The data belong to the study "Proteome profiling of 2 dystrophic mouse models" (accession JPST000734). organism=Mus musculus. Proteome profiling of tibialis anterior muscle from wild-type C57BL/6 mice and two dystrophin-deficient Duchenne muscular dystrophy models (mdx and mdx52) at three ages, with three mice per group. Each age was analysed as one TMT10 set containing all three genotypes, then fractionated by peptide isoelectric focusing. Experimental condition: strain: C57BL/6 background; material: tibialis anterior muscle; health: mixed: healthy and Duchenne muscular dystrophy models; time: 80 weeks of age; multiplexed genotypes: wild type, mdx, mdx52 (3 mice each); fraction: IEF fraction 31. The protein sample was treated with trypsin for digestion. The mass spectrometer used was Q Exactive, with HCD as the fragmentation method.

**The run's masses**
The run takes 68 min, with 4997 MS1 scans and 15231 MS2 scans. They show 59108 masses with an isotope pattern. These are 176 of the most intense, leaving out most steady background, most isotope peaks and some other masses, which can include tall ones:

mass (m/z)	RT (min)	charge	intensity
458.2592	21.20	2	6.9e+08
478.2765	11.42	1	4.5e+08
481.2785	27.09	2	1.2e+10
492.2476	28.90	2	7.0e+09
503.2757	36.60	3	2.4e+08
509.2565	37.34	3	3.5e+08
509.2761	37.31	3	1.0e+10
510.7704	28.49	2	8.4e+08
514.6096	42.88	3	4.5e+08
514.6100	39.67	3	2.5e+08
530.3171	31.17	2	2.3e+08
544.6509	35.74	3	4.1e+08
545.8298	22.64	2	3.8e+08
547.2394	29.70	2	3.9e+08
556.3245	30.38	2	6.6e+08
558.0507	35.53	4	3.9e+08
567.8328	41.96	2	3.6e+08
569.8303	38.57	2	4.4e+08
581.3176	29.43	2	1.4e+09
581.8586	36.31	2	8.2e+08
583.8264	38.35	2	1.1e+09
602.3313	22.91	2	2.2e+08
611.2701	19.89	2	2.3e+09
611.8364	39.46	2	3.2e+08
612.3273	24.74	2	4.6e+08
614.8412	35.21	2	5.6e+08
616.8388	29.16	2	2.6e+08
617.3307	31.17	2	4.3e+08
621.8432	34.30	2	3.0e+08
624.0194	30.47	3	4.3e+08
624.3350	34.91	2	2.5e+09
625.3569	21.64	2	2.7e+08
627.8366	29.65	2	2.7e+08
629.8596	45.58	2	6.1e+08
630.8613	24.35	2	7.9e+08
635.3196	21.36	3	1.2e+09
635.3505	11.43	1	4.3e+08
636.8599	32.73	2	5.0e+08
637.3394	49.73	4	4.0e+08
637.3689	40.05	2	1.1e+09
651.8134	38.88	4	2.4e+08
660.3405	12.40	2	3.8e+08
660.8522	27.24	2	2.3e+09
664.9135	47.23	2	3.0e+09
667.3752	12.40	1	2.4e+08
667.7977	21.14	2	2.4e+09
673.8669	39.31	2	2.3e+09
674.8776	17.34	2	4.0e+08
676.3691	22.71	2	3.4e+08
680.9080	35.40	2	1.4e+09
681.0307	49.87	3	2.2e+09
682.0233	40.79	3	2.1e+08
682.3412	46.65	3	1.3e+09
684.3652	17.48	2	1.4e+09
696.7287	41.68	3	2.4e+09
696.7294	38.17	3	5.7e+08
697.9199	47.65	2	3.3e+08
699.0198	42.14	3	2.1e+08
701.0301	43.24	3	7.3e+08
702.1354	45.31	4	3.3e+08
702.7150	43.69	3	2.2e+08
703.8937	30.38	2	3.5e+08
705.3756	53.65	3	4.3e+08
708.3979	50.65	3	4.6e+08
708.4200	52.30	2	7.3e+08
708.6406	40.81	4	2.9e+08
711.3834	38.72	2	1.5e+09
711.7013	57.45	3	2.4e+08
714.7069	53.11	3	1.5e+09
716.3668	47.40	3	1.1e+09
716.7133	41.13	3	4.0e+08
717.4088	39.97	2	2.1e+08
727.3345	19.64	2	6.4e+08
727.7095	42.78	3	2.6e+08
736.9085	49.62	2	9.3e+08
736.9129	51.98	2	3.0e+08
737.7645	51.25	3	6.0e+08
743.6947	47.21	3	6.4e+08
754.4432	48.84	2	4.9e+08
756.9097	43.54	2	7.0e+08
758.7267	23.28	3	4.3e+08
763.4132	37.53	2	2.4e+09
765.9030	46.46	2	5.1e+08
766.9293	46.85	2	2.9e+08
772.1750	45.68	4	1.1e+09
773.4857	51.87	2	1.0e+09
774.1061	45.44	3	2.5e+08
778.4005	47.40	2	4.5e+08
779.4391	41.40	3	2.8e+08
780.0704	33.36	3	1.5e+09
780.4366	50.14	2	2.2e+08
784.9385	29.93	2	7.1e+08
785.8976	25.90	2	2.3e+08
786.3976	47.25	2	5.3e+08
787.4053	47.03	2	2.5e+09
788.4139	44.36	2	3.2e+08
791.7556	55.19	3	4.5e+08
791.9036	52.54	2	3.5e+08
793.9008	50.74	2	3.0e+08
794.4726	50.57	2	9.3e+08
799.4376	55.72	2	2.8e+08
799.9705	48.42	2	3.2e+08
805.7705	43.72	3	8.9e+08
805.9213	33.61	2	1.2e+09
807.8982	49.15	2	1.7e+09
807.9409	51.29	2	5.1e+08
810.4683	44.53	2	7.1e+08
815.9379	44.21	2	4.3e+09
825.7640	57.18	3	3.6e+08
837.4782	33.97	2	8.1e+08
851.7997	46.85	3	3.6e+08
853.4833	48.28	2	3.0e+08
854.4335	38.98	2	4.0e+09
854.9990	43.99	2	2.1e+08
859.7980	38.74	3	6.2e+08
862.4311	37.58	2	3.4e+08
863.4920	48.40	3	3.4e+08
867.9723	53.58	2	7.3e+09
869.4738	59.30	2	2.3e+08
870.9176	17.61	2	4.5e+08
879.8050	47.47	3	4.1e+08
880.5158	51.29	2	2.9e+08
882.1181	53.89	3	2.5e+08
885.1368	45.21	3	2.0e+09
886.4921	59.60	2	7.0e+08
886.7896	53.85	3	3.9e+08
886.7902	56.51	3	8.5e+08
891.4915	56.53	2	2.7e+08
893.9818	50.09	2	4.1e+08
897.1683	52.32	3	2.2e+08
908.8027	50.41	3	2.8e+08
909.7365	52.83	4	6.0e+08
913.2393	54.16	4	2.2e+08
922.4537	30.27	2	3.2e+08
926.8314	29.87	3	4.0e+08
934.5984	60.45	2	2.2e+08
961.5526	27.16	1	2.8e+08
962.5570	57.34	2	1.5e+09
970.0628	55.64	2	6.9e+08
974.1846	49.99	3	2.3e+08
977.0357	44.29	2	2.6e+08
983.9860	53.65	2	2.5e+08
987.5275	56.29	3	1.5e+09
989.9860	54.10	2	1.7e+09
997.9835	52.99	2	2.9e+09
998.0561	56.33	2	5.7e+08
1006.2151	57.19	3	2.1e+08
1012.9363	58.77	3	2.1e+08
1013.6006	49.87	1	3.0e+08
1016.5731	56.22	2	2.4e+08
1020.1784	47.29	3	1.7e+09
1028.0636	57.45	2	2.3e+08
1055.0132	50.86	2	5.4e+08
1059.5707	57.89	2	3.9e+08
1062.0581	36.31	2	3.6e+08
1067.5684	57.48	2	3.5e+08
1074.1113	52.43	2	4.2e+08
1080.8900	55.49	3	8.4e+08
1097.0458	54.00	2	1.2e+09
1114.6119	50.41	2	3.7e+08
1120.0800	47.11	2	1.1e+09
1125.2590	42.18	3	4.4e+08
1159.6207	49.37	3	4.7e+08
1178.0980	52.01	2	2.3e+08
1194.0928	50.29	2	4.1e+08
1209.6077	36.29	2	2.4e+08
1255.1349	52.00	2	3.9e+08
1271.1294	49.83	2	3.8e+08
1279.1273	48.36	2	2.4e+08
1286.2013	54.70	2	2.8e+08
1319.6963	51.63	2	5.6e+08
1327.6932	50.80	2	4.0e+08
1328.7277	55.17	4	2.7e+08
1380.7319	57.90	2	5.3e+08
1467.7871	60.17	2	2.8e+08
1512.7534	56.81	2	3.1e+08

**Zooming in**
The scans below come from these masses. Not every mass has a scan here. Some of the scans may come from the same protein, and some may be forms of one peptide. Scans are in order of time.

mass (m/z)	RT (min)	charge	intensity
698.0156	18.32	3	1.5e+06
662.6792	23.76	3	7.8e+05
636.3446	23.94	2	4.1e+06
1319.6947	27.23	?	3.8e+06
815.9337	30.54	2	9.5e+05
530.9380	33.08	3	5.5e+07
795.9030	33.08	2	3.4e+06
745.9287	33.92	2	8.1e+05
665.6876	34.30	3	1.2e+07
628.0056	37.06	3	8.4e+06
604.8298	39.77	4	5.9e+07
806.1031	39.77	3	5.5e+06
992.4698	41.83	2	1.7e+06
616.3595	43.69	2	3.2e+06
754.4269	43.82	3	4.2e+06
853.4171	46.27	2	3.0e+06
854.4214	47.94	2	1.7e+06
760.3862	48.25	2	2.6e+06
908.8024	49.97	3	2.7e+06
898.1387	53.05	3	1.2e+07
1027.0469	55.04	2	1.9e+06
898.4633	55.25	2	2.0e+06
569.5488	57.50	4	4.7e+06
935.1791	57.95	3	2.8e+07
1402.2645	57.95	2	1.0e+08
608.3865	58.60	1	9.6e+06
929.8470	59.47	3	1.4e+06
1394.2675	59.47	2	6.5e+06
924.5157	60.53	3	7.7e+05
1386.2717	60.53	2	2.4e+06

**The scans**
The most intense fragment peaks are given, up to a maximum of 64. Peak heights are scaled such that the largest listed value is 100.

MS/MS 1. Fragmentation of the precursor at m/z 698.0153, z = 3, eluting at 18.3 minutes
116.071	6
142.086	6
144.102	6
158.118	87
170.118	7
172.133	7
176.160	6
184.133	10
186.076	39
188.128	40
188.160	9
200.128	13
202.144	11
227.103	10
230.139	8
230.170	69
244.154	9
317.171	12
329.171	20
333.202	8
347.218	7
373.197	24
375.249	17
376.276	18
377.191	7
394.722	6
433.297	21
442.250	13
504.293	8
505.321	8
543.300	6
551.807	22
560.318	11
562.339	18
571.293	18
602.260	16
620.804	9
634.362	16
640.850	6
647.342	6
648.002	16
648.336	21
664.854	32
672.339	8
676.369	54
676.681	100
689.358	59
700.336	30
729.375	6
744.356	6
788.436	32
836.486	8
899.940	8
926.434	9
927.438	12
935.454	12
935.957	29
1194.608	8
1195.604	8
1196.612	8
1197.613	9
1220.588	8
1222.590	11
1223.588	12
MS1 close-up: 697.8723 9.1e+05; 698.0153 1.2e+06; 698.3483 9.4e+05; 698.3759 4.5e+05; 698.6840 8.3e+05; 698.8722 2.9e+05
Peak assignments: {"y1 +K(tmt)": 376.28, "y2 +G": 433.30, "y3 +E": 562.34, "y5 +PE": 788.44, "y5++": 394.72, "y8++ +SAR": 551.81, "y10++ +PE": 664.85, "y11++ +E": 729.38, "b2-CH4SO": 442.25, "b3-CH4SO": 571.29, "b4-CH4SO": 700.34, "b6-CH4SO": 926.43, "precursor-CH4SO+++": 676.68, "tag ion": 230.17}
Top hit: (tmt)-M(ox)EEEPESARPEEGK(tmt)
How sure: 0.90
Other contenders: n/a
Source protein: SH3 and cysteine-rich domain-containing protein 3 (Stac3, Q8BZ71)

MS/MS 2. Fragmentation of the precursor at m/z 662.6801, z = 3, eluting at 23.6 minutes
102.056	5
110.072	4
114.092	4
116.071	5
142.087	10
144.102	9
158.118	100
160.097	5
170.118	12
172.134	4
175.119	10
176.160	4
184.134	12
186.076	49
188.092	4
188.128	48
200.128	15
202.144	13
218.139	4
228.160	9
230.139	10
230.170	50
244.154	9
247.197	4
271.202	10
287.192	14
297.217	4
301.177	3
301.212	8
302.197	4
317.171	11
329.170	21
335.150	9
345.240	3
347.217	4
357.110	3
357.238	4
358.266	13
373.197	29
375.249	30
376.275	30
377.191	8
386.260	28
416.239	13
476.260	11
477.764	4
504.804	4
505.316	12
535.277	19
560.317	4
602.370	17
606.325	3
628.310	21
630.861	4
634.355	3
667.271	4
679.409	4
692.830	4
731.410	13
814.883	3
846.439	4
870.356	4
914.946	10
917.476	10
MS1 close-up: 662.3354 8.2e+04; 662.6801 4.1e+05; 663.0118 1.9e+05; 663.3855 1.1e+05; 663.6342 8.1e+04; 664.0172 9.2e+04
Peak assignments: none made
Top hit: no peptide assigned

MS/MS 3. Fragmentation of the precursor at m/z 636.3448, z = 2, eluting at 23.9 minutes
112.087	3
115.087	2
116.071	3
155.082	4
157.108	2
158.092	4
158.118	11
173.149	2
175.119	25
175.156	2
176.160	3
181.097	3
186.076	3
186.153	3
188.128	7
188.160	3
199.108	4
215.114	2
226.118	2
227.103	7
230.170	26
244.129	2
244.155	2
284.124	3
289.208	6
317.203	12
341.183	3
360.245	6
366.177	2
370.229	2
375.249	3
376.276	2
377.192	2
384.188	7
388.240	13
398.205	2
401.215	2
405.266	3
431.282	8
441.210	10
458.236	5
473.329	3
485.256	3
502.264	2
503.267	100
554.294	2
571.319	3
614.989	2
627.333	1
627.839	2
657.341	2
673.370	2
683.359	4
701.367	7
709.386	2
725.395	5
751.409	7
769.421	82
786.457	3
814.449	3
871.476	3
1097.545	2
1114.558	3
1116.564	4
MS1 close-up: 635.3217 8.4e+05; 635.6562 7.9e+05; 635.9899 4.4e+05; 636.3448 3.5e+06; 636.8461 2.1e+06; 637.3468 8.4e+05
Peak assignments: {"y1 +R": 175.12, "y3 +PE": 401.22, "y4 +G": 458.24, "y5 +L": 571.32, "y7 +PT": 769.42, "b1 +(tmt)-S": 317.20, "b2 +A": 388.24, "b3 +D": 503.27, "b5 +PT": 701.37, "b6 +L": 814.45, "b7 +G": 871.48, "y1-H2O": 157.11, "y1-NH3": 158.09, "y3-NH3": 384.19, "y4-NH3": 441.21, "y5-NH3": 554.29, "y7-H2O": 751.41, "b2-H2O": 370.23, "b3-H2O": 485.26, "b5-H2O": 683.36, "a1": 289.21, "a2": 360.25, "a5": 673.37, "a6": 786.46, "precursor-H2O++": 627.33, "int. GP": 155.08, "int. PT-H2O": 181.10, "int. PT": 199.11, "int. PE": 227.10, "int. ADP": 284.12, "imm. R-NH3": 112.09, "tag ion": 230.17, "precursor-H2O++ M+1": 627.84}
Top hit: (tmt)-SADPTLGPER
How sure: 0.99
Other contenders: n/a
Source protein: Filamin-A-interacting protein 1 (Filip1, Q9CS72)

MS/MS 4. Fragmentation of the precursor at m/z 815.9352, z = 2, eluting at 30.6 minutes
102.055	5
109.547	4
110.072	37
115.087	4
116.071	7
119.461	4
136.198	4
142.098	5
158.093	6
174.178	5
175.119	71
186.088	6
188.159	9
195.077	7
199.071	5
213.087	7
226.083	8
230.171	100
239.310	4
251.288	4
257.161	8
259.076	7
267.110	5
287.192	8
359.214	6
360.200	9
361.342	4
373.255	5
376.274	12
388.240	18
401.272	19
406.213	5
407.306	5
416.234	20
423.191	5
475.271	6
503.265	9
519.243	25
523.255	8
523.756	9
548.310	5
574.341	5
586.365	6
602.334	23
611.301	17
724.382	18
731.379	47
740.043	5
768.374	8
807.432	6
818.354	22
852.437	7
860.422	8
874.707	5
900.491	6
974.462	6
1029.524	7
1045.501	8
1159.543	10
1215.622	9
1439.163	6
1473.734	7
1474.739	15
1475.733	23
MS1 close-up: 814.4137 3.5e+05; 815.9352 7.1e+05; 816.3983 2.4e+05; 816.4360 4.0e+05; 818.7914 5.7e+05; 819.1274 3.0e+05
Peak assignments: {"y1 +R": 175.12, "y3 +VV": 373.26, "y5 +NV": 586.37, "y8 +ENA": 900.49, "y9 +E": 1029.52, "y11 +SV": 1215.62, "b1 +(tmt)-G": 287.19, "b2 +E": 416.23, "b3 +S": 503.27, "b4 +V": 602.33, "b5 +E": 731.38, "b6 +E": 860.42, "b7 +N": 974.46, "b8 +A": 1045.50, "b9 +N": 1159.54, "y1-NH3": 158.09, "y2-NH3": 257.16, "a2": 388.24, "a3": 475.27, "a4": 574.34, "imm. E": 102.06, "tag ion": 230.17}
Top hit: (tmt)-GESVEENANVVVR
How sure: 0.99
Other contenders: n/a
Source protein: Ryanodine receptor 1 (Ryr1, E9PZQ0) (or a close relative)

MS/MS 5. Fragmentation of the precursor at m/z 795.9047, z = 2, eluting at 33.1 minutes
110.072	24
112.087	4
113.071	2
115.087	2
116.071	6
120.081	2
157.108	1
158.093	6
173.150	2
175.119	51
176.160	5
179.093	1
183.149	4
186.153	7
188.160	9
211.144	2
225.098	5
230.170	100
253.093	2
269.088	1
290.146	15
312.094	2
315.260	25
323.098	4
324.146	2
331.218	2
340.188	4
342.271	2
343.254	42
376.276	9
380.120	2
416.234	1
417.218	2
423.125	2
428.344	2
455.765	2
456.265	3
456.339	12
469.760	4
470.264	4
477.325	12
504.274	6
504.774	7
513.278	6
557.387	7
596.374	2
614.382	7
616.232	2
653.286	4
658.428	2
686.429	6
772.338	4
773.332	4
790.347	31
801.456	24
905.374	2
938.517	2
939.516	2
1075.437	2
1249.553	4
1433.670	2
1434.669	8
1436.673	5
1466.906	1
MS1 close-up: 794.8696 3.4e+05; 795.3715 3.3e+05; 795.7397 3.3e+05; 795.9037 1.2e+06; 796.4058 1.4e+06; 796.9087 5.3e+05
Peak assignments: {"y1 +R": 175.12, "y2 +D": 290.15, "y5 +SFE": 653.29, "y6 +H": 790.35, "y7 +D": 905.37, "b1 +(tmt)-I": 343.25, "b2 +L": 456.34, "b3 +T": 557.39, "b4 +E": 686.43, "b5 +D": 801.46, "b6 +H": 938.52, "b6++": 469.76, "b7++ +S": 513.28, "y1-H2O": 157.11, "y1-NH3": 158.09, "y6-H2O": 772.34, "b7-H2O++": 504.27, "a1": 315.26, "a2": 428.34, "int. HS": 225.10, "int. DH": 253.09, "imm. H": 110.07, "imm. R-NH3": 112.09, "imm. F": 120.08, "tag ion": 230.17, "b6++ M+1": 470.26, "b7-H2O++ M+1": 504.77}
Top hit: (tmt)-ILTEDHSFEDR
How sure: 0.99
Other contenders: n/a
Source protein: Ryanodine receptor 1 (Ryr1, E9PZQ0)

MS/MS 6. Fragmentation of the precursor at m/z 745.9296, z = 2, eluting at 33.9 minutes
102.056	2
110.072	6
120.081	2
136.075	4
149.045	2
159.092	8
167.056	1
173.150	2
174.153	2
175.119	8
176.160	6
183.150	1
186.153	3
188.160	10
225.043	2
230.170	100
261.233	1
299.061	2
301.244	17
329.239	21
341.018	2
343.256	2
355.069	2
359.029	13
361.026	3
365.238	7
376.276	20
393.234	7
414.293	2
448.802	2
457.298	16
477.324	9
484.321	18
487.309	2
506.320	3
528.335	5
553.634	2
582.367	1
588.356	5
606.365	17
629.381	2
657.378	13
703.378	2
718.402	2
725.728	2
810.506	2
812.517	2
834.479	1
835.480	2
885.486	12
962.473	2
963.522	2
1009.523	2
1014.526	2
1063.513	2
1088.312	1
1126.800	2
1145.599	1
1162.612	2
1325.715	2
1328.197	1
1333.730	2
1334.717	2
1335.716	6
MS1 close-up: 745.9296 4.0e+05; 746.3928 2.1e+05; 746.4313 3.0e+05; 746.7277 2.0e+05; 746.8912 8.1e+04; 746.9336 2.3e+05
Peak assignments: {"y1 +K(tmt)": 376.28, "y2 +T": 477.32, "y3 +E": 606.37, "y5 +LD": 834.48, "y6 +E": 963.52, "y8 +QA": 1162.61, "b1 +(tmt)-V": 329.24, "b2 +Q": 457.30, "b3 +A": 528.34, "b4 +E": 657.38, "b6 +LD": 885.49, "b7 +E": 1014.53, "y3-H2O": 588.36, "y4-H2O": 703.38, "y8-NH3": 1145.60, "a1": 301.24, "a4": 629.38, "imm. E": 102.06, "tag ion": 230.17}
Top hit: (tmt)-VQAELDETK(tmt)
How sure: 0.99
Other contenders: n/a
Source protein: Synaptobrevin homolog YKT6 (Ykt6, Q9CQW1)

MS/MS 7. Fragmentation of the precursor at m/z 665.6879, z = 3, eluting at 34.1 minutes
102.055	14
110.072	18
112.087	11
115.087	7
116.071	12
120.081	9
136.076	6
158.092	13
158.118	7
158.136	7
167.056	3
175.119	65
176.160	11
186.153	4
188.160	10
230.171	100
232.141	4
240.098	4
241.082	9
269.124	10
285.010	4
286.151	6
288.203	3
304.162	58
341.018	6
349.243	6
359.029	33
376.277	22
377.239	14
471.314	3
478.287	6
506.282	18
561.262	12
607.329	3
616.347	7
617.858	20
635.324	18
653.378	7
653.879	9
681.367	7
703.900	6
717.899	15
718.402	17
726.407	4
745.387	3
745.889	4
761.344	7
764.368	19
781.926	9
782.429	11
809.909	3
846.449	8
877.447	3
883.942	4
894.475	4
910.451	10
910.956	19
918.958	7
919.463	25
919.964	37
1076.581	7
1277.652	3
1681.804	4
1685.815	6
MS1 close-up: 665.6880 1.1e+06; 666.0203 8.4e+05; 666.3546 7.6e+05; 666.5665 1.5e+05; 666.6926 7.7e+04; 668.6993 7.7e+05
Peak assignments: {"y1 +R": 175.12, "y2 +E": 304.16, "y4 +QE": 561.26, "y6 +AE": 761.34, "y8++ +IK(tmt)": 616.35, "y10++ +EE": 745.39, "y11++ +E": 809.91, "b1 +(tmt)-F": 377.24, "b2 +E": 506.28, "b3 +E": 635.32, "b4 +E": 764.37, "b5 +I": 877.45, "b6++ +K(tmt)": 617.86, "b7++ +A": 653.38, "b8++ +E": 717.90, "b9++ +Q": 781.93, "b10++ +E": 846.45, "y1-NH3": 158.09, "y2-H2O": 286.15, "a1": 349.24, "a2": 478.29, "a3": 607.33, "imm. E": 102.06, "imm. R-NH3": 112.09, "imm. F": 120.08, "tag ion": 230.17, "b7++ M+1": 653.88, "b8++ M+1": 718.40, "y10++ M+1": 745.89, "b9++ M+1": 782.43}
Top hit: (tmt)-FEEEIK(tmt)AEQEER
How sure: 0.99
Other contenders: n/a
Source protein: EF-hand domain-containing protein D2 (Efhd2, Q9D8Y0)

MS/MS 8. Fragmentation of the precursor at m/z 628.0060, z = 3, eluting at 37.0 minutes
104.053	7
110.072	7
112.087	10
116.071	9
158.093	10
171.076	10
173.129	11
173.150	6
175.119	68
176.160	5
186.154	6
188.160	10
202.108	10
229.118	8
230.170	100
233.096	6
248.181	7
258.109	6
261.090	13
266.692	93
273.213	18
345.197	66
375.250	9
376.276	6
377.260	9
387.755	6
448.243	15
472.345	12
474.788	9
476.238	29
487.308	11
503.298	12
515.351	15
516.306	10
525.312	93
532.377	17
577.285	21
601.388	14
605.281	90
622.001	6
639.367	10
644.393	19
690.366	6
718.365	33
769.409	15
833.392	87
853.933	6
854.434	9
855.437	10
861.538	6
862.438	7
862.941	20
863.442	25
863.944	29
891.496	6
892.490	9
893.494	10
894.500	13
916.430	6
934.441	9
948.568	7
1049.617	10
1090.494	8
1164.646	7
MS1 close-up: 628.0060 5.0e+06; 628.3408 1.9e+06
Peak assignments: {"y1 +R": 175.12, "y2 +K(tmt)": 532.38, "y2++": 266.69, "y4++ +IE": 387.76, "y5 +S": 861.54, "y6 +S": 948.57, "y6++": 474.79, "y7 +T": 1049.62, "y7++": 525.31, "y8 +D": 1164.65, "y9++ +L": 639.37, "y11++ +ME": 769.41, "b1 +(tmt)-D": 345.20, "b2 +M": 476.24, "b3 +E": 605.28, "b4 +L": 718.37, "b5 +D": 833.39, "b6 +T": 934.44, "y1-NH3": 158.09, "y2-NH3": 515.35, "y3-NH3": 644.39, "y7-H2O++": 516.31, "b6-H2O": 916.43, "b8-H2O": 1090.49, "a2": 448.24, "a3": 577.29, "a4": 690.37, "precursor-H2O+++": 622.00, "int. LD": 229.12, "int. ME-CO": 233.10, "int. ME": 261.09, "int. EK(tmt)": 487.31, "imm. M": 104.05, "imm. R-NH3": 112.09, "tag ion": 230.17}
Top hit: (tmt)-DMELDTSSIEK(tmt)R
How sure: 0.99
Other contenders: n/a
Source protein: Ryanodine receptor 1 (Ryr1, E9PZQ0)

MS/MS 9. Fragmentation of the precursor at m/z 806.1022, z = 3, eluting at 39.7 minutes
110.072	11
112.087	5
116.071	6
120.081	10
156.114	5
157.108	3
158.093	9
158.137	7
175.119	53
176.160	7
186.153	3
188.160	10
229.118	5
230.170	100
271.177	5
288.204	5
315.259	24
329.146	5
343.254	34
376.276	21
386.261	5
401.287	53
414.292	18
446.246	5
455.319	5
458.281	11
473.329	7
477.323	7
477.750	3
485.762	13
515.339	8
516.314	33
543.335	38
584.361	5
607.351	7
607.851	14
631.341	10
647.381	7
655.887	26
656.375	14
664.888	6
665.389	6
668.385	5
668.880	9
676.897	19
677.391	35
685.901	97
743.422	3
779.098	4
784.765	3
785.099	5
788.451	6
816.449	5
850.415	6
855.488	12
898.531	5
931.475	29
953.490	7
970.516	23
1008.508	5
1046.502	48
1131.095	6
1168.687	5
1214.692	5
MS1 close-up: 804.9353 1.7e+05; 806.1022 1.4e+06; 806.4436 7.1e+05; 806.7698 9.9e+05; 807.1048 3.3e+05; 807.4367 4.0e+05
Peak assignments: {"y1 +R": 175.12, "y2 +L": 288.20, "y3 +I": 401.29, "y4 +D": 516.31, "y5 +D": 631.34, "y9++": 685.90, "y10++ +D": 743.42, "b1 +(tmt)-I": 343.25, "b2 +A": 414.29, "b3 +E": 543.34, "b5 +LC(cam)": 816.45, "b6 +D": 931.48, "b7 +D": 1046.50, "b13++": 1008.51, "y1-H2O": 157.11, "y1-NH3": 158.09, "y2-NH3": 271.18, "y9-H2O++": 676.90, "y9-NH3++": 677.39, "a1": 315.26, "a3": 515.34, "a5": 788.45, "int. DI": 229.12, "int. PK(tmt)": 455.32, "int. PK(tmt)E": 584.36, "int. PK(tmt)ERD": 855.49, "int. PK(tmt)ERDD": 970.52, "imm. R-NH3": 112.09, "tag ion": 230.17}
Top hit: (tmt)-IAELC(cam)DDPK(tmt)ERDDILR
How sure: 0.99
Other contenders: n/a
Source protein: Vinculin (Vcl, Q64727)

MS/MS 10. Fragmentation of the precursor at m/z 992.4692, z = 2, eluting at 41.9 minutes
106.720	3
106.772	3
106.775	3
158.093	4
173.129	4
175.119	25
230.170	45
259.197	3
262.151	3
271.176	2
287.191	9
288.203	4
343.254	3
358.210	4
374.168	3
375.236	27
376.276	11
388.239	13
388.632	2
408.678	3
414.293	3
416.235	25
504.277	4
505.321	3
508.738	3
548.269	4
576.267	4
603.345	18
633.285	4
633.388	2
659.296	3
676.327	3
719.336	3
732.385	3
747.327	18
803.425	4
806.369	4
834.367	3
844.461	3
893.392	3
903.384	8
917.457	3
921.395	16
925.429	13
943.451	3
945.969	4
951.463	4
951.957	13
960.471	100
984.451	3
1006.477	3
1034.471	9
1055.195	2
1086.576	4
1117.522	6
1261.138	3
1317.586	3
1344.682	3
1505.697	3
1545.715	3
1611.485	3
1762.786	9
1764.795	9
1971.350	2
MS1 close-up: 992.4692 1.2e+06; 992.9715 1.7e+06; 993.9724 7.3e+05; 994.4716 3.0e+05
Peak assignments: {"y1 +R": 175.12, "y2 +L": 288.20, "y3 +S": 375.24, "y4 +E": 504.28, "y5 +V": 603.35, "y6 +E": 732.39, "y7 +A": 803.43, "y12++": 676.33, "b1 +(tmt)-G": 287.19, "b2 +E": 416.24, "b3 +C(cam)": 576.27, "b4 +G": 633.29, "b5 +N": 747.33, "b6 +S": 834.37, "b7 +S": 921.40, "b8 +L": 1034.47, "y1-NH3": 158.09, "y2-NH3": 271.18, "y3-NH3": 358.21, "y10-CH4SO": 1086.58, "y13-CH4SO": 1344.68, "b7-H2O": 903.38, "b11-CH4SO": 1317.59, "b13-CH4SO": 1545.72, "a1": 259.20, "a2": 388.24, "a3": 548.27, "a5": 719.34, "a6": 806.37, "a7": 893.39, "a8": 1006.48, "precursor-CH4SO++": 960.47, "tag ion": 230.17}
Top hit: (tmt)-GEC(cam)GNSSLM(ox)AEVESLR
How sure: 0.99
Other contenders: n/a
Source protein: Filamin-A-interacting protein 1 (Filip1, Q9CS72)

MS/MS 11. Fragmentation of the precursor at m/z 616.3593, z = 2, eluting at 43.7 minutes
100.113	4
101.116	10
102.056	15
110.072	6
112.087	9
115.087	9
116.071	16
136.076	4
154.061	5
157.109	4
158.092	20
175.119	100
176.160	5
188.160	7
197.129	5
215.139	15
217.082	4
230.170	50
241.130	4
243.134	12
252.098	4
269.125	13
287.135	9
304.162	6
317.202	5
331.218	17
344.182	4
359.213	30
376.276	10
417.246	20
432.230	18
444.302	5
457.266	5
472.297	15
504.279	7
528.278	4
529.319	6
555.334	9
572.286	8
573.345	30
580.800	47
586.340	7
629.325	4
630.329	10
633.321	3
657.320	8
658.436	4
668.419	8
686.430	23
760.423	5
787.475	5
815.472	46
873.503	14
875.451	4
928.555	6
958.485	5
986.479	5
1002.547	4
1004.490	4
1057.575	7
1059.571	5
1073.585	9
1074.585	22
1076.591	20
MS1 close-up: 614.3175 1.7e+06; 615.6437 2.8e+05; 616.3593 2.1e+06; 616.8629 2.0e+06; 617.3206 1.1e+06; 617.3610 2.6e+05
Peak assignments: {"y1 +R": 175.12, "y2 +E": 304.16, "y3 +I": 417.25, "y6 +TLE": 760.42, "y7 +L": 873.50, "b1 +(tmt)-E": 359.21, "b2 +L": 472.30, "b3 +T": 573.35, "b4 +L": 686.43, "b5 +E": 815.47, "b6 +I": 928.56, "y1-H2O": 157.11, "y1-NH3": 158.09, "y2-NH3": 287.14, "y4-H2O": 528.28, "b3-H2O": 555.33, "b4-H2O": 668.42, "a1": 331.22, "a2": 444.30, "a4": 658.44, "a5": 787.48, "int. LT-H2O": 197.13, "int. LT": 215.14, "int. LE": 243.13, "int. TLE": 344.18, "int. LTLE": 457.27, "imm. E": 102.06, "imm. R-NH3": 112.09, "tag ion": 230.17}
Top hit: (tmt)-ELTLEIER
How sure: 0.99
Other contenders: n/a
Source protein: Filamin-A-interacting protein 1 (Filip1, Q9CS72)

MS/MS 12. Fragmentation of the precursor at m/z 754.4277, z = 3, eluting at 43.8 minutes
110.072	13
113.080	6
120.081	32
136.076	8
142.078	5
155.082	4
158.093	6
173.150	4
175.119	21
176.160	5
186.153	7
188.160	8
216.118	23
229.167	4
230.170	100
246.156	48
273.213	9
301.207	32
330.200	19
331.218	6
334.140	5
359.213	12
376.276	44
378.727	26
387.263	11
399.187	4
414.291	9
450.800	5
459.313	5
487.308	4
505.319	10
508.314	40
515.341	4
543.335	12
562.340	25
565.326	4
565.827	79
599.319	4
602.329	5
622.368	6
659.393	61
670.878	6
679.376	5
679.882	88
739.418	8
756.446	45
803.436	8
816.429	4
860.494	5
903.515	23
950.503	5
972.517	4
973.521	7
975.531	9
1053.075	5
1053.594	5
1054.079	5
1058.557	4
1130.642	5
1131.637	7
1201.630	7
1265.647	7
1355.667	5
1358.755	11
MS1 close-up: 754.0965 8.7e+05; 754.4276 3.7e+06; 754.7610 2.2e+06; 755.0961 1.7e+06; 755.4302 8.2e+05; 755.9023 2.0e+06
Peak assignments: {"y1 +K(tmt)": 376.28, "y2 +E": 505.32, "y3 +G": 562.34, "y4 +P": 659.39, "y4++": 330.20, "y5 +P": 756.45, "y5++": 378.73, "y6 +F": 903.52, "b1 +(tmt)-A": 301.21, "b2 +L": 414.29, "b3 +E": 543.34, "b4++ +K(tmt)": 450.80, "b5++ +D": 508.31, "b6 +D": 1130.64, "b6++": 565.83, "b7++ +L": 622.37, "b8 +D": 1358.76, "b8++": 679.88, "y2-H2O": 487.31, "y5-NH3": 739.42, "y13-NH3++": 972.52, "b8-H2O++": 670.88, "a1": 273.21, "a3": 515.34, "int. PG": 155.08, "imm. F": 120.08, "tag ion": 230.17, "b6 M+1": 1131.64}
Top hit: (tmt)-ALEK(tmt)DDLDFPPGEK(tmt)
How sure: 0.99
Other contenders: n/a
Source protein: SH3 and cysteine-rich domain-containing protein 3 (Stac3, Q8BZ71)

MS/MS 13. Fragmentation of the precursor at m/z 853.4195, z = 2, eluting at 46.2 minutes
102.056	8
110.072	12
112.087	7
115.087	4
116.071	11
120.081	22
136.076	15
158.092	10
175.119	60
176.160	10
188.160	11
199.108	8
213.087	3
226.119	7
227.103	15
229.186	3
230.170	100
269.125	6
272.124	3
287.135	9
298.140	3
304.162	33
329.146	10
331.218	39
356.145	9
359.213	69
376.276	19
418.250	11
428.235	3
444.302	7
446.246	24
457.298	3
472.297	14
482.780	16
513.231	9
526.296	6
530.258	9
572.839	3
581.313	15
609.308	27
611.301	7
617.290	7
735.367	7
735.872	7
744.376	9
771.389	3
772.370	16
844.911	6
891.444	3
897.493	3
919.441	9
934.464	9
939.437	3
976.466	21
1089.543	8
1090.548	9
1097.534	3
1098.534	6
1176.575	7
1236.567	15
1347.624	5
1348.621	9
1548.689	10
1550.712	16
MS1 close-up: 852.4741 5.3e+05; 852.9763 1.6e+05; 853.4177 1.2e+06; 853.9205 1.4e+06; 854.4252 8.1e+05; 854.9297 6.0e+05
Peak assignments: {"y1 +R": 175.12, "y2 +E": 304.16, "y4 +PE": 530.26, "y5 +S": 617.29, "y8 +FGL": 934.46, "y9 +Y": 1097.53, "y11 +SY": 1347.62, "b1 +(tmt)-E": 359.21, "b2 +S": 446.25, "b3 +Y": 609.31, "b4 +Y": 772.37, "b5 +F": 919.44, "b6 +G": 976.47, "b7 +L": 1089.54, "b8 +S": 1176.58, "y1-NH3": 158.09, "y2-NH3": 287.14, "y4-NH3": 513.23, "b2-H2O": 428.24, "a1": 331.22, "a2": 418.25, "a3": 581.31, "a4": 744.38, "a5": 891.44, "precursor-NH3++": 844.91, "int. PE-CO": 199.11, "int. PE": 227.10, "int. PEE": 356.15, "imm. E": 102.06, "imm. R-NH3": 112.09, "imm. F": 120.08, "imm. Y": 136.08, "tag ion": 230.17, "b7 M+1": 1090.55, "y11 M+1": 1348.62}
Top hit: (tmt)-ESYYFGLSPEER
How sure: 0.99
Other contenders: n/a
Source protein: OTU domain-containing protein 4 (Otud4, B2RRE7)

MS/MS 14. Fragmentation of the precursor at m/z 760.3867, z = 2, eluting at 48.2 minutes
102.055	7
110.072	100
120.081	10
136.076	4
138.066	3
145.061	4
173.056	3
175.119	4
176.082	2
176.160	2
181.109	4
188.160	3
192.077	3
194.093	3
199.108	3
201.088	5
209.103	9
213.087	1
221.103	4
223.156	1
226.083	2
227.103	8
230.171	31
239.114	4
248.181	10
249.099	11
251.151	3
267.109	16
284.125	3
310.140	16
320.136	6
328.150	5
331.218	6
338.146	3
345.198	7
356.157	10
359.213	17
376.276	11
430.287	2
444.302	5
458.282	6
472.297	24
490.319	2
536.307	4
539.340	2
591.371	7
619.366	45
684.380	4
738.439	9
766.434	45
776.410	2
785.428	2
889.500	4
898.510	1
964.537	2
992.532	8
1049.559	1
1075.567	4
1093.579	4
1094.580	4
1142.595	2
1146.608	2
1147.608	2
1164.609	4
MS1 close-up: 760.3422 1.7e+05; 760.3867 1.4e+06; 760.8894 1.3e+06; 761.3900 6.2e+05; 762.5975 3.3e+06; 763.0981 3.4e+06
Peak assignments: {"y3 +HEA": 356.16, "b1 +(tmt)-E": 359.21, "b2 +L": 472.30, "b3 +F": 619.37, "b4 +F": 766.43, "b6 +PE": 992.53, "b7 +T": 1093.58, "b8 +A": 1164.61, "y2-H2O": 201.09, "y3-H2O": 338.15, "b7-H2O": 1075.57, "b8-H2O": 1146.61, "a1": 331.22, "a2": 444.30, "a3": 591.37, "a4": 738.44, "a6": 964.54, "int. AH-CO": 181.11, "int. PE-CO": 199.11, "int. AH": 209.10, "int. PE": 227.10, "int. HE-CO": 239.11, "int. HE-H2O": 249.10, "int. HE": 267.11, "int. PET-H2O": 310.14, "int. PET": 328.15, "imm. E": 102.06, "imm. H": 110.07, "imm. F": 120.08, "tag ion": 230.17, "b7 M+1": 1094.58, "b8-H2O M+1": 1147.61}
Top hit: (tmt)-ELFFPETAHEA
How sure: 0.99
Other contenders: n/a
Source protein: Phosphomannomutase 1 (Pmm1, O35621)

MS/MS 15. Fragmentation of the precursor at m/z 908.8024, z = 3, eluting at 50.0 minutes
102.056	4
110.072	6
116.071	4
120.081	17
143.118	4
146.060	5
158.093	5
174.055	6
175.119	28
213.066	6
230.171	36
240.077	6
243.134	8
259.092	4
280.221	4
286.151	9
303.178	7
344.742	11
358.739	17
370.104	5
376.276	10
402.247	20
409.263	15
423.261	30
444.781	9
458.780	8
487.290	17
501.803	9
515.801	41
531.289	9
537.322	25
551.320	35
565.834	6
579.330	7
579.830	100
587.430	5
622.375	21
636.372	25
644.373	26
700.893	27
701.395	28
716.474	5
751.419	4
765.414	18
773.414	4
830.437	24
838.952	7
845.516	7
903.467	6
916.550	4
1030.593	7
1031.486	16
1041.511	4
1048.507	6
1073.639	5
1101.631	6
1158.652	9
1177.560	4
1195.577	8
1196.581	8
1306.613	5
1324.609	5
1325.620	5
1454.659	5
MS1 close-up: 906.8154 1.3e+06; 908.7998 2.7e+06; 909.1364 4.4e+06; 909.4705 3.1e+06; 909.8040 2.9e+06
Peak assignments: {"y1 +R": 175.12, "y2 +Q": 303.18, "y3 +V": 402.25, "y4 +E": 531.29, "y5 +L": 644.37, "y6 +E": 773.41, "y7 +G": 830.44, "y8 +W(diox)": 1048.51, "y9 +F": 1195.58, "y10 +E": 1324.61, "b1 +(tmt)-K(tmt)": 587.43, "b2 +E": 716.47, "b2++": 358.74, "b3 +E": 845.52, "b3++": 423.26, "b4 +A": 916.55, "b4++": 458.78, "b5++ +G": 487.29, "b6 +G": 1030.59, "b6++": 515.80, "b7 +A": 1101.63, "b7++": 551.32, "b8 +G": 1158.65, "b8++": 579.83, "b9++ +L": 636.37, "b10++ +E": 700.89, "b11++ +E": 765.41, "b12++ +F": 838.95, "y1-NH3": 158.09, "y2-NH3": 286.15, "y8-NH3": 1031.49, "y9-H2O": 1177.56, "y10-H2O": 1306.61, "a7": 1073.64, "int. LE": 243.13, "int. EE": 259.09, "imm. E": 102.06, "imm. F": 120.08, "tag ion": 230.17, "b10++ M+1": 701.40, "y9 M+1": 1196.58, "y10 M+1": 1325.62}
Top hit: (tmt)-K(tmt)EEAGGAGLEEFW(diox)GELEVQR
How sure: 0.90
Other contenders: n/a
Source protein: Ryanodine receptor 1 (Ryr1, E9PZQ0)

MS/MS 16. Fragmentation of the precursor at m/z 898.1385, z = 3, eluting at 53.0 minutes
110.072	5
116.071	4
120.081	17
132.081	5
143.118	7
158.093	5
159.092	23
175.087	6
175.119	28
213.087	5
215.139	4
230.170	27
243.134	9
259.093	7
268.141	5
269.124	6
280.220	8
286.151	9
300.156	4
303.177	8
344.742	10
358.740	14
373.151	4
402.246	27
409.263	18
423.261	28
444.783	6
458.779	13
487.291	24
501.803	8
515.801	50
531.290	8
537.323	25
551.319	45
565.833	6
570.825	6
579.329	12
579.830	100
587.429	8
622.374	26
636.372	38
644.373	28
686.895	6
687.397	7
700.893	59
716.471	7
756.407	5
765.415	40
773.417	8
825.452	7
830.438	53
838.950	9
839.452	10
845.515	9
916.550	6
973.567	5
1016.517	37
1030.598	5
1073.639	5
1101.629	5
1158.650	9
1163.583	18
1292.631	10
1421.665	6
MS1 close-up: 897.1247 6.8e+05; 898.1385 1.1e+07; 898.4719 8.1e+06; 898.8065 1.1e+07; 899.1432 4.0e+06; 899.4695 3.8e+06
Compared with scan 15, the neutral mass is about 31.99 Da lighter. Recurring here: that scan's b12++, y1, y2, y3, y4, y5, y6 and y7. Moved by the same mass: scan 15's y8 to 1016.52, y9 to 1163.58, y10 to 1292.63.
Peak assignments: {"y1 +R": 175.12, "y2 +Q": 303.18, "y3 +V": 402.25, "y4 +E": 531.29, "y5 +L": 644.37, "y6 +E": 773.42, "y7 +G": 830.44, "y8 +W": 1016.52, "y9 +F": 1163.58, "y10 +E": 1292.63, "y11 +E": 1421.67, "b1 +(tmt)-K(tmt)": 587.43, "b2 +E": 716.47, "b2++": 358.74, "b3 +E": 845.52, "b3++": 423.26, "b4 +A": 916.55, "b4++": 458.78, "b5 +G": 973.57, "b5++": 487.29, "b6 +G": 1030.60, "b6++": 515.80, "b7 +A": 1101.63, "b7++": 551.32, "b8 +G": 1158.65, "b8++": 579.83, "b9++ +L": 636.37, "b10++ +E": 700.89, "b11++ +E": 765.42, "b12++ +F": 838.95, "y1-NH3": 158.09, "y2-NH3": 286.15, "b8-H2O++": 570.83, "b11-H2O++": 756.41, "a7": 1073.64, "int. LE-CO": 215.14, "int. LE": 243.13, "int. EE": 259.09, "int. GLE": 300.16, "int. WGE": 373.15, "imm. F": 120.08, "imm. W": 159.09, "tag ion": 230.17, "b12++ M+1": 839.45}
Top hit: (tmt)-K(tmt)EEAGGAGLEEFWGELEVQR
How sure: 0.99
Other contenders: n/a
Source protein: Ryanodine receptor 1 (Ryr1, E9PZQ0)

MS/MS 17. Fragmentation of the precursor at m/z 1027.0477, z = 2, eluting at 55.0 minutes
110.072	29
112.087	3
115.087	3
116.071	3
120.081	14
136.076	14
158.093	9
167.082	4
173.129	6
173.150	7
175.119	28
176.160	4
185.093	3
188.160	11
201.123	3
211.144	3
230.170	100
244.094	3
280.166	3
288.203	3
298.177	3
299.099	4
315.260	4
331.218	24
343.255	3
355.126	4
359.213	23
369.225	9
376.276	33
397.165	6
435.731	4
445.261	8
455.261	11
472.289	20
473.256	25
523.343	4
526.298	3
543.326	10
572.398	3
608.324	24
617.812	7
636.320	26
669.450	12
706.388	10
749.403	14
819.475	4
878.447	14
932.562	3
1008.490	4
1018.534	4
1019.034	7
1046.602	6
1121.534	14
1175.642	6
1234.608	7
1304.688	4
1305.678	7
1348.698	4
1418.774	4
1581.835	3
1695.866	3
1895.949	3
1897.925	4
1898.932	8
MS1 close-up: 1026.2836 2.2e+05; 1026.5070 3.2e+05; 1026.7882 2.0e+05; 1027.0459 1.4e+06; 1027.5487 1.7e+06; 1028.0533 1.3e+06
Peak assignments: {"y1 +R": 175.12, "y2 +L": 288.20, "y4 +PS": 472.29, "y5 +A": 543.33, "y6 +Y": 706.39, "y7 +L": 819.48, "y8 +L": 932.56, "y9 +N": 1046.60, "y10 +E": 1175.64, "y11 +E": 1304.69, "b1 +(tmt)-E": 359.21, "b2 +N": 473.26, "b3 +Y": 636.32, "b4 +L": 749.40, "b5 +E": 878.45, "b7 +EN": 1121.53, "b8 +L": 1234.61, "y1-NH3": 158.09, "y4-NH3": 455.26, "y5-NH3": 526.30, "a1": 331.22, "a2": 445.26, "a3": 608.32, "precursor-NH3++": 1018.53, "int. PS-H2O": 167.08, "int. SL-CO": 173.13, "int. PS": 185.09, "int. SL": 201.12, "int. EN": 244.09, "int. PSL-H2O": 280.17, "int. PSL": 298.18, "imm. R-NH3": 112.09, "imm. Y": 136.08, "tag ion": 230.17, "precursor-NH3++ M+1": 1019.03}
Top hit: (tmt)-ENYLEENLLYAPSLR
How sure: 0.99
Other contenders: n/a
Source protein: ATP-dependent RNA helicase DHX30 (Dhx30, Q99PU8)

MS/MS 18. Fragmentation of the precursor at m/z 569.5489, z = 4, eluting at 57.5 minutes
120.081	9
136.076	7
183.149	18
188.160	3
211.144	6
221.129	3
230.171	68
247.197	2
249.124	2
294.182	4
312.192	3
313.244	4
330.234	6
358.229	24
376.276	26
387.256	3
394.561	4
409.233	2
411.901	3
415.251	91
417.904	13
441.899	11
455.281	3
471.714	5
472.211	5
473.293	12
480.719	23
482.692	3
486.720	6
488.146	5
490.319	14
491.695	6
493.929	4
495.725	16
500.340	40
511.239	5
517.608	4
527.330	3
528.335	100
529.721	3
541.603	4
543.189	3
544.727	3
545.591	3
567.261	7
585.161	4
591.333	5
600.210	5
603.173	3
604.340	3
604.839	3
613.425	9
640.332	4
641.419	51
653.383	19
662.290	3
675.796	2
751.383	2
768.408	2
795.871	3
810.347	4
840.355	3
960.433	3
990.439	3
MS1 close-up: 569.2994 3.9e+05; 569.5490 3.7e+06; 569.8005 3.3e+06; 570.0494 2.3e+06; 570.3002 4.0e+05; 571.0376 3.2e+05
Peak assignments: none made
Top hit: no reliable match

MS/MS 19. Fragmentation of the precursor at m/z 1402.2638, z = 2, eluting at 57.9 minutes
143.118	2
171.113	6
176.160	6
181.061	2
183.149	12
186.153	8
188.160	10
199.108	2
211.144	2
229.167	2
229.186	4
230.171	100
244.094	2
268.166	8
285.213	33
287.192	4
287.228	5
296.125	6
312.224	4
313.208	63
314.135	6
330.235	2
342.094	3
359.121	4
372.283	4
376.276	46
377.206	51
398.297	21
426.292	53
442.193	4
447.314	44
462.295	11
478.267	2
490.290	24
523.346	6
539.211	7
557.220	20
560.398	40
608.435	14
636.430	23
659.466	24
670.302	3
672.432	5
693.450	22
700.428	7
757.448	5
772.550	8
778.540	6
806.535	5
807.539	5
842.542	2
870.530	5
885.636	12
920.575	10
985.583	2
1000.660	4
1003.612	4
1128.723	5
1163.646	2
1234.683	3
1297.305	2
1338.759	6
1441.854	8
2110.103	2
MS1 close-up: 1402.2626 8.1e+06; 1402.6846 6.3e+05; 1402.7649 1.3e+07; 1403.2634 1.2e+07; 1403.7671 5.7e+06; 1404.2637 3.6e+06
Peak assignments: {"y1 +K(tmt)": 376.28, "y2 +A": 447.31, "y3 +L": 560.40, "y4 +V": 659.47, "y5 +I": 772.55, "y6 +L": 885.64, "y7 +D": 1000.66, "y8 +Q": 1128.72, "y11 +PTD": 1441.85, "b1 +(tmt)-M(ox)": 377.21, "b2 +L": 490.29, "b4 +PI": 700.43, "b5 +G": 757.45, "b6 +L": 870.53, "b2-CH4SO": 426.29, "b3-CH4SO": 523.35, "b4-CH4SO": 636.43, "b5-CH4SO": 693.45, "b6-CH4SO": 806.54, "b7-CH4SO": 920.58, "a2": 462.30, "a4": 672.43, "a6": 842.54, "int. PIG": 268.17, "int. PTD-H2O": 296.13, "int. PTD": 314.14, "int. DQD": 359.12, "int. PTDQ": 442.19, "int. PTDQD": 557.22, "int. PTDQDL": 670.30, "tag ion": 230.17}
Top hit: (tmt)-M(ox)LPIGLNM(ox)C(cam)APTDQDLIVLAK(tmt)
How sure: 0.99
Other contenders: n/a
Source protein: Ryanodine receptor 1 (Ryr1, E9PZQ0)

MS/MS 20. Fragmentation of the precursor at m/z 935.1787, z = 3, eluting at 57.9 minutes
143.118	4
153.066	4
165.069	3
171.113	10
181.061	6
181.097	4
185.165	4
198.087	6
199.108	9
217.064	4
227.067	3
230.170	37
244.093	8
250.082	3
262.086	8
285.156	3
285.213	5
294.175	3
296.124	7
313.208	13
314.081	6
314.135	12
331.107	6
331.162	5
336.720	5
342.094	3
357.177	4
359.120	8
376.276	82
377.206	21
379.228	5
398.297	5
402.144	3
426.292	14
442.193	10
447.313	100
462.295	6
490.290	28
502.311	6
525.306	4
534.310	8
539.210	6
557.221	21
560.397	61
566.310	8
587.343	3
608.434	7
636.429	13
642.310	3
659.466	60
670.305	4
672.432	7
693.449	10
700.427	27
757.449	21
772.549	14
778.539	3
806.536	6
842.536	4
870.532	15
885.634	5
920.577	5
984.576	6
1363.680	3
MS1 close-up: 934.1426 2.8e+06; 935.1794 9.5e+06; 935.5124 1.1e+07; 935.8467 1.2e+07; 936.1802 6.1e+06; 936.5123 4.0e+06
Same neutral mass as scan 19, in a different charge state and at about the same time. The peaks in common include that scan's b5, b6, y1, y2, y3, y4, y5 and y6.
Peak assignments: {"y1 +K(tmt)": 376.28, "y2 +A": 447.31, "y3 +L": 560.40, "y4 +V": 659.47, "y5 +I": 772.55, "y6 +L": 885.63, "b1 +(tmt)-M(ox)": 377.21, "b2 +L": 490.29, "b3 +P": 587.34, "b4 +I": 700.43, "b5 +G": 757.45, "b6 +L": 870.53, "b7 +N": 984.58, "b2-CH4SO": 426.29, "b4-CH4SO": 636.43, "b5-CH4SO": 693.45, "b6-CH4SO": 806.54, "b7-CH4SO": 920.58, "a2": 462.30, "a4": 672.43, "a6": 842.54, "int. IG-CO": 143.12, "int. IG": 171.11, "int. PT-H2O": 181.10, "int. PT": 199.11, "int. DQ": 244.09, "int. NM(ox)": 262.09, "int. GLN": 285.16, "int. PTD-H2O": 296.12, "int. PTD": 314.14, "int. QDL": 357.18, "int. DQD": 359.12, "int. PTDQ": 442.19, "int. PTDQD": 557.22, "int. PTDQDL": 670.31, "tag ion": 230.17}
Top hit: (tmt)-M(ox)LPIGLNM(ox)C(cam)APTDQDLIVLAK(tmt)
How sure: 0.99
Other contenders: n/a
Source protein: Ryanodine receptor 1 (Ryr1, E9PZQ0)

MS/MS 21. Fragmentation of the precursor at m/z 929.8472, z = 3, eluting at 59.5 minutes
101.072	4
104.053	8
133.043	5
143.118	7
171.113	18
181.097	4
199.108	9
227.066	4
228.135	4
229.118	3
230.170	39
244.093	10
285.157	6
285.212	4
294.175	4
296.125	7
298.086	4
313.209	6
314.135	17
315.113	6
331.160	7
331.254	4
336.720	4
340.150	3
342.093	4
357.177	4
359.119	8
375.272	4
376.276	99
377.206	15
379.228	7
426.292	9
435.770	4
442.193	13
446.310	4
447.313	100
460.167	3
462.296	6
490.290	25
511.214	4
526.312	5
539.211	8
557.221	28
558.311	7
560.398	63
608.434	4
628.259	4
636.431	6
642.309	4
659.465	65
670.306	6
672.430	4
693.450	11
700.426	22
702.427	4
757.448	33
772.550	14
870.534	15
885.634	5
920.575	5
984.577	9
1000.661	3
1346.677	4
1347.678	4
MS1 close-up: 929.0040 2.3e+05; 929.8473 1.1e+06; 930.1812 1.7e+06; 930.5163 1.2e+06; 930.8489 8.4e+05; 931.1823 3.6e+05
Relative to scan 19, the neutral mass is about 15.99 Da lighter. Shared peaks include scan 19's b6, y1, y2, y3, y4, y5, y6 and y7.
Peak assignments: {"y1 +K(tmt)": 376.28, "y2 +A": 447.31, "y3 +L": 560.40, "y4 +V": 659.47, "y5 +I": 772.55, "y6 +L": 885.63, "y7 +D": 1000.66, "b1 +(tmt)-M(ox)": 377.21, "b2 +L": 490.29, "b4 +PI": 700.43, "b5 +G": 757.45, "b6 +L": 870.53, "b7 +N": 984.58, "b10 +MC(cam)A": 1346.68, "b2-CH4SO": 426.29, "b4-CH4SO": 636.43, "b5-CH4SO": 693.45, "b7-CH4SO": 920.58, "a2": 462.30, "a4": 672.43, "int. IG-CO": 143.12, "int. IG": 171.11, "int. PT-H2O": 181.10, "int. PT": 199.11, "int. LN": 228.14, "int. DL": 229.12, "int. DQ": 244.09, "int. GLN": 285.16, "int. PTD-H2O": 296.13, "int. PTD": 314.14, "int. QDL": 357.18, "int. DQD": 359.12, "int. PTDQ": 442.19, "int. MC(cam)AP": 460.17, "int. PTDQD": 557.22, "int. PTDQDL": 670.31, "imm. Q": 101.07, "imm. M": 104.05, "imm. C(cam)": 133.04, "tag ion": 230.17, "b10 M+1": 1347.68}
Top hit: (tmt)-M(ox)LPIGLNMC(cam)APTDQDLIVLAK(tmt)
How sure: 0.99
Other contenders: n/a
Source protein: Ryanodine receptor 1 (Ryr1, E9PZQ0)

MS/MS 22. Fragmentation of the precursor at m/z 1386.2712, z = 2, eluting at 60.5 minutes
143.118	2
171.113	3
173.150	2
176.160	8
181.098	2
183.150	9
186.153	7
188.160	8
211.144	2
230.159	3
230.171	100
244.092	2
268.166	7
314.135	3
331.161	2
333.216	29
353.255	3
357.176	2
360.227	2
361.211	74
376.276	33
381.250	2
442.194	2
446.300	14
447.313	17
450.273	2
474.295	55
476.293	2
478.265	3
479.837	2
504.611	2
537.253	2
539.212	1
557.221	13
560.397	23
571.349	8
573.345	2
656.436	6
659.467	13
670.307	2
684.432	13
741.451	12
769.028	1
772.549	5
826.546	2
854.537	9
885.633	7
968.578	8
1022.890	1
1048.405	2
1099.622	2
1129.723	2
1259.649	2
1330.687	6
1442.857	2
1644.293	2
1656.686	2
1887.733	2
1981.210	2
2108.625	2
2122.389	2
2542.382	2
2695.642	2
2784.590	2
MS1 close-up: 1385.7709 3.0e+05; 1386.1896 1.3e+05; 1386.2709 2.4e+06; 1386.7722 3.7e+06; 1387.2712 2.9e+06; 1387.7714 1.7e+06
Compared with scan 21, this peptide measures about 15.99 Da lighter. The peaks in common include scan 21's y1, y2, y3, y4, y5 and y6. Moved by the same mass: scan 21's b1 to 361.21, b2 to 474.30, b4 to 684.43, b5 to 741.45, b6 to 854.54.
Peak assignments: {"y1 +K(tmt)": 376.28, "y2 +A": 447.31, "y3 +L": 560.40, "y4 +V": 659.47, "y5 +I": 772.55, "y6 +L": 885.63, "b1 +(tmt)-M": 361.21, "b2 +L": 474.30, "b3 +P": 571.35, "b4 +I": 684.43, "b5 +G": 741.45, "b6 +L": 854.54, "b7 +N": 968.58, "b8 +M": 1099.62, "b9 +C(cam)": 1259.65, "b10 +A": 1330.69, "a1": 333.22, "a2": 446.30, "a4": 656.44, "a6": 826.55, "int. IG-CO": 143.12, "int. IG": 171.11, "int. LP-CO": 183.15, "int. LP": 211.14, "int. DQ": 244.09, "int. PIG": 268.17, "int. PTD": 314.14, "int. QDL": 357.18, "int. LPIG": 381.25, "int. PTDQ": 442.19, "int. PTDQD": 557.22, "int. PTDQDL": 670.31, "tag ion": 230.17}
Top hit: (tmt)-MLPIGLNMC(cam)APTDQDLIVLAK(tmt)
How sure: 0.99
Other contenders: n/a
Source protein: Ryanodine receptor 1 (Ryr1, E9PZQ0)

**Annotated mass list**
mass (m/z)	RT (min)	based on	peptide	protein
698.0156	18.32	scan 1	(tmt)-M(ox)EEEPESARPEEGK(tmt)	Stac3
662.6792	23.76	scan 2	unknown	-
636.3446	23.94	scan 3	(tmt)-SADPTLGPER	Filip1
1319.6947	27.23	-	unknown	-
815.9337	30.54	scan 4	(tmt)-GESVEENANVVVR	Ryr1 (or a close relative)
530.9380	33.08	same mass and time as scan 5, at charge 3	(tmt)-ILTEDHSFEDR	Ryr1
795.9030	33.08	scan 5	(tmt)-ILTEDHSFEDR	Ryr1
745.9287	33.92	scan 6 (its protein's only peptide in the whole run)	(tmt)-VQAELDETK(tmt)	Ykt6 (rests on one peptide)
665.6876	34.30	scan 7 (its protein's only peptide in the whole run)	(tmt)-FEEEIK(tmt)AEQEER	Efhd2 (rests on one peptide)
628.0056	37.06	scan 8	(tmt)-DMELDTSSIEK(tmt)R	Ryr1
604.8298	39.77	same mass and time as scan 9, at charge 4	(tmt)-IAELC(cam)DDPK(tmt)ERDDILR	Vcl
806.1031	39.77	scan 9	(tmt)-IAELC(cam)DDPK(tmt)ERDDILR	Vcl
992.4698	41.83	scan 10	(tmt)-GEC(cam)GNSSLM(ox)AEVESLR	Filip1
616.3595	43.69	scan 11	(tmt)-ELTLEIER	Filip1
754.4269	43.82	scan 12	(tmt)-ALEK(tmt)DDLDFPPGEK(tmt)	Stac3
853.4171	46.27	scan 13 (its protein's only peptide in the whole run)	(tmt)-ESYYFGLSPEER	Otud4 (rests on one peptide)
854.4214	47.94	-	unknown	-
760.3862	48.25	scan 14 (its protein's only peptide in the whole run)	(tmt)-ELFFPETAHEA	Pmm1 (rests on one peptide)
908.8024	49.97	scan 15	(tmt)-K(tmt)EEAGGAGLEEFW(diox)GELEVQR	Ryr1
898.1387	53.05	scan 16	(tmt)-K(tmt)EEAGGAGLEEFWGELEVQR	Ryr1
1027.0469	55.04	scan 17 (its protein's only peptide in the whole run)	(tmt)-ENYLEENLLYAPSLR	Dhx30 (rests on one peptide)
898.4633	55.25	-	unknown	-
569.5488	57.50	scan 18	unknown	-
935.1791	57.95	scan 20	(tmt)-M(ox)LPIGLNM(ox)C(cam)APTDQDLIVLAK(tmt)	Ryr1
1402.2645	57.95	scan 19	(tmt)-M(ox)LPIGLNM(ox)C(cam)APTDQDLIVLAK(tmt)	Ryr1
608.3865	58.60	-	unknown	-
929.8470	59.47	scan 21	(tmt)-M(ox)LPIGLNMC(cam)APTDQDLIVLAK(tmt)	Ryr1
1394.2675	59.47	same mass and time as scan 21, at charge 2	(tmt)-M(ox)LPIGLNMC(cam)APTDQDLIVLAK(tmt)	Ryr1
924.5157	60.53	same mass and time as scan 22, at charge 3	(tmt)-MLPIGLNMC(cam)APTDQDLIVLAK(tmt)	Ryr1
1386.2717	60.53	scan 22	(tmt)-MLPIGLNMC(cam)APTDQDLIVLAK(tmt)	Ryr1

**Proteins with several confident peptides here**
- Scans 1 and 12: 2 peptides of SH3 and cysteine-rich domain-containing protein 3 (Stac3, Q8BZ71). These scans cover residues 202-215 and 256-269 of its 360 residues.
- Scans 3, 10 and 11: 3 peptides of Filamin-A-interacting protein 1 (Filip1, Q9CS72). These scans cover residues 369-384, 631-638 and 967-976 of its 1214 residues.
- Scans 4, 5, 8, 15, 16, 19, 20, 21 and 22: 5 peptides of Ryanodine receptor 1 (Ryr1, E9PZQ0). These scans cover residues 2344-2356, 2944-2955, 3518-3538, 3663-3673 and 4527-4546 of its 5035 residues. 1 of the peptides could also come from a close relative.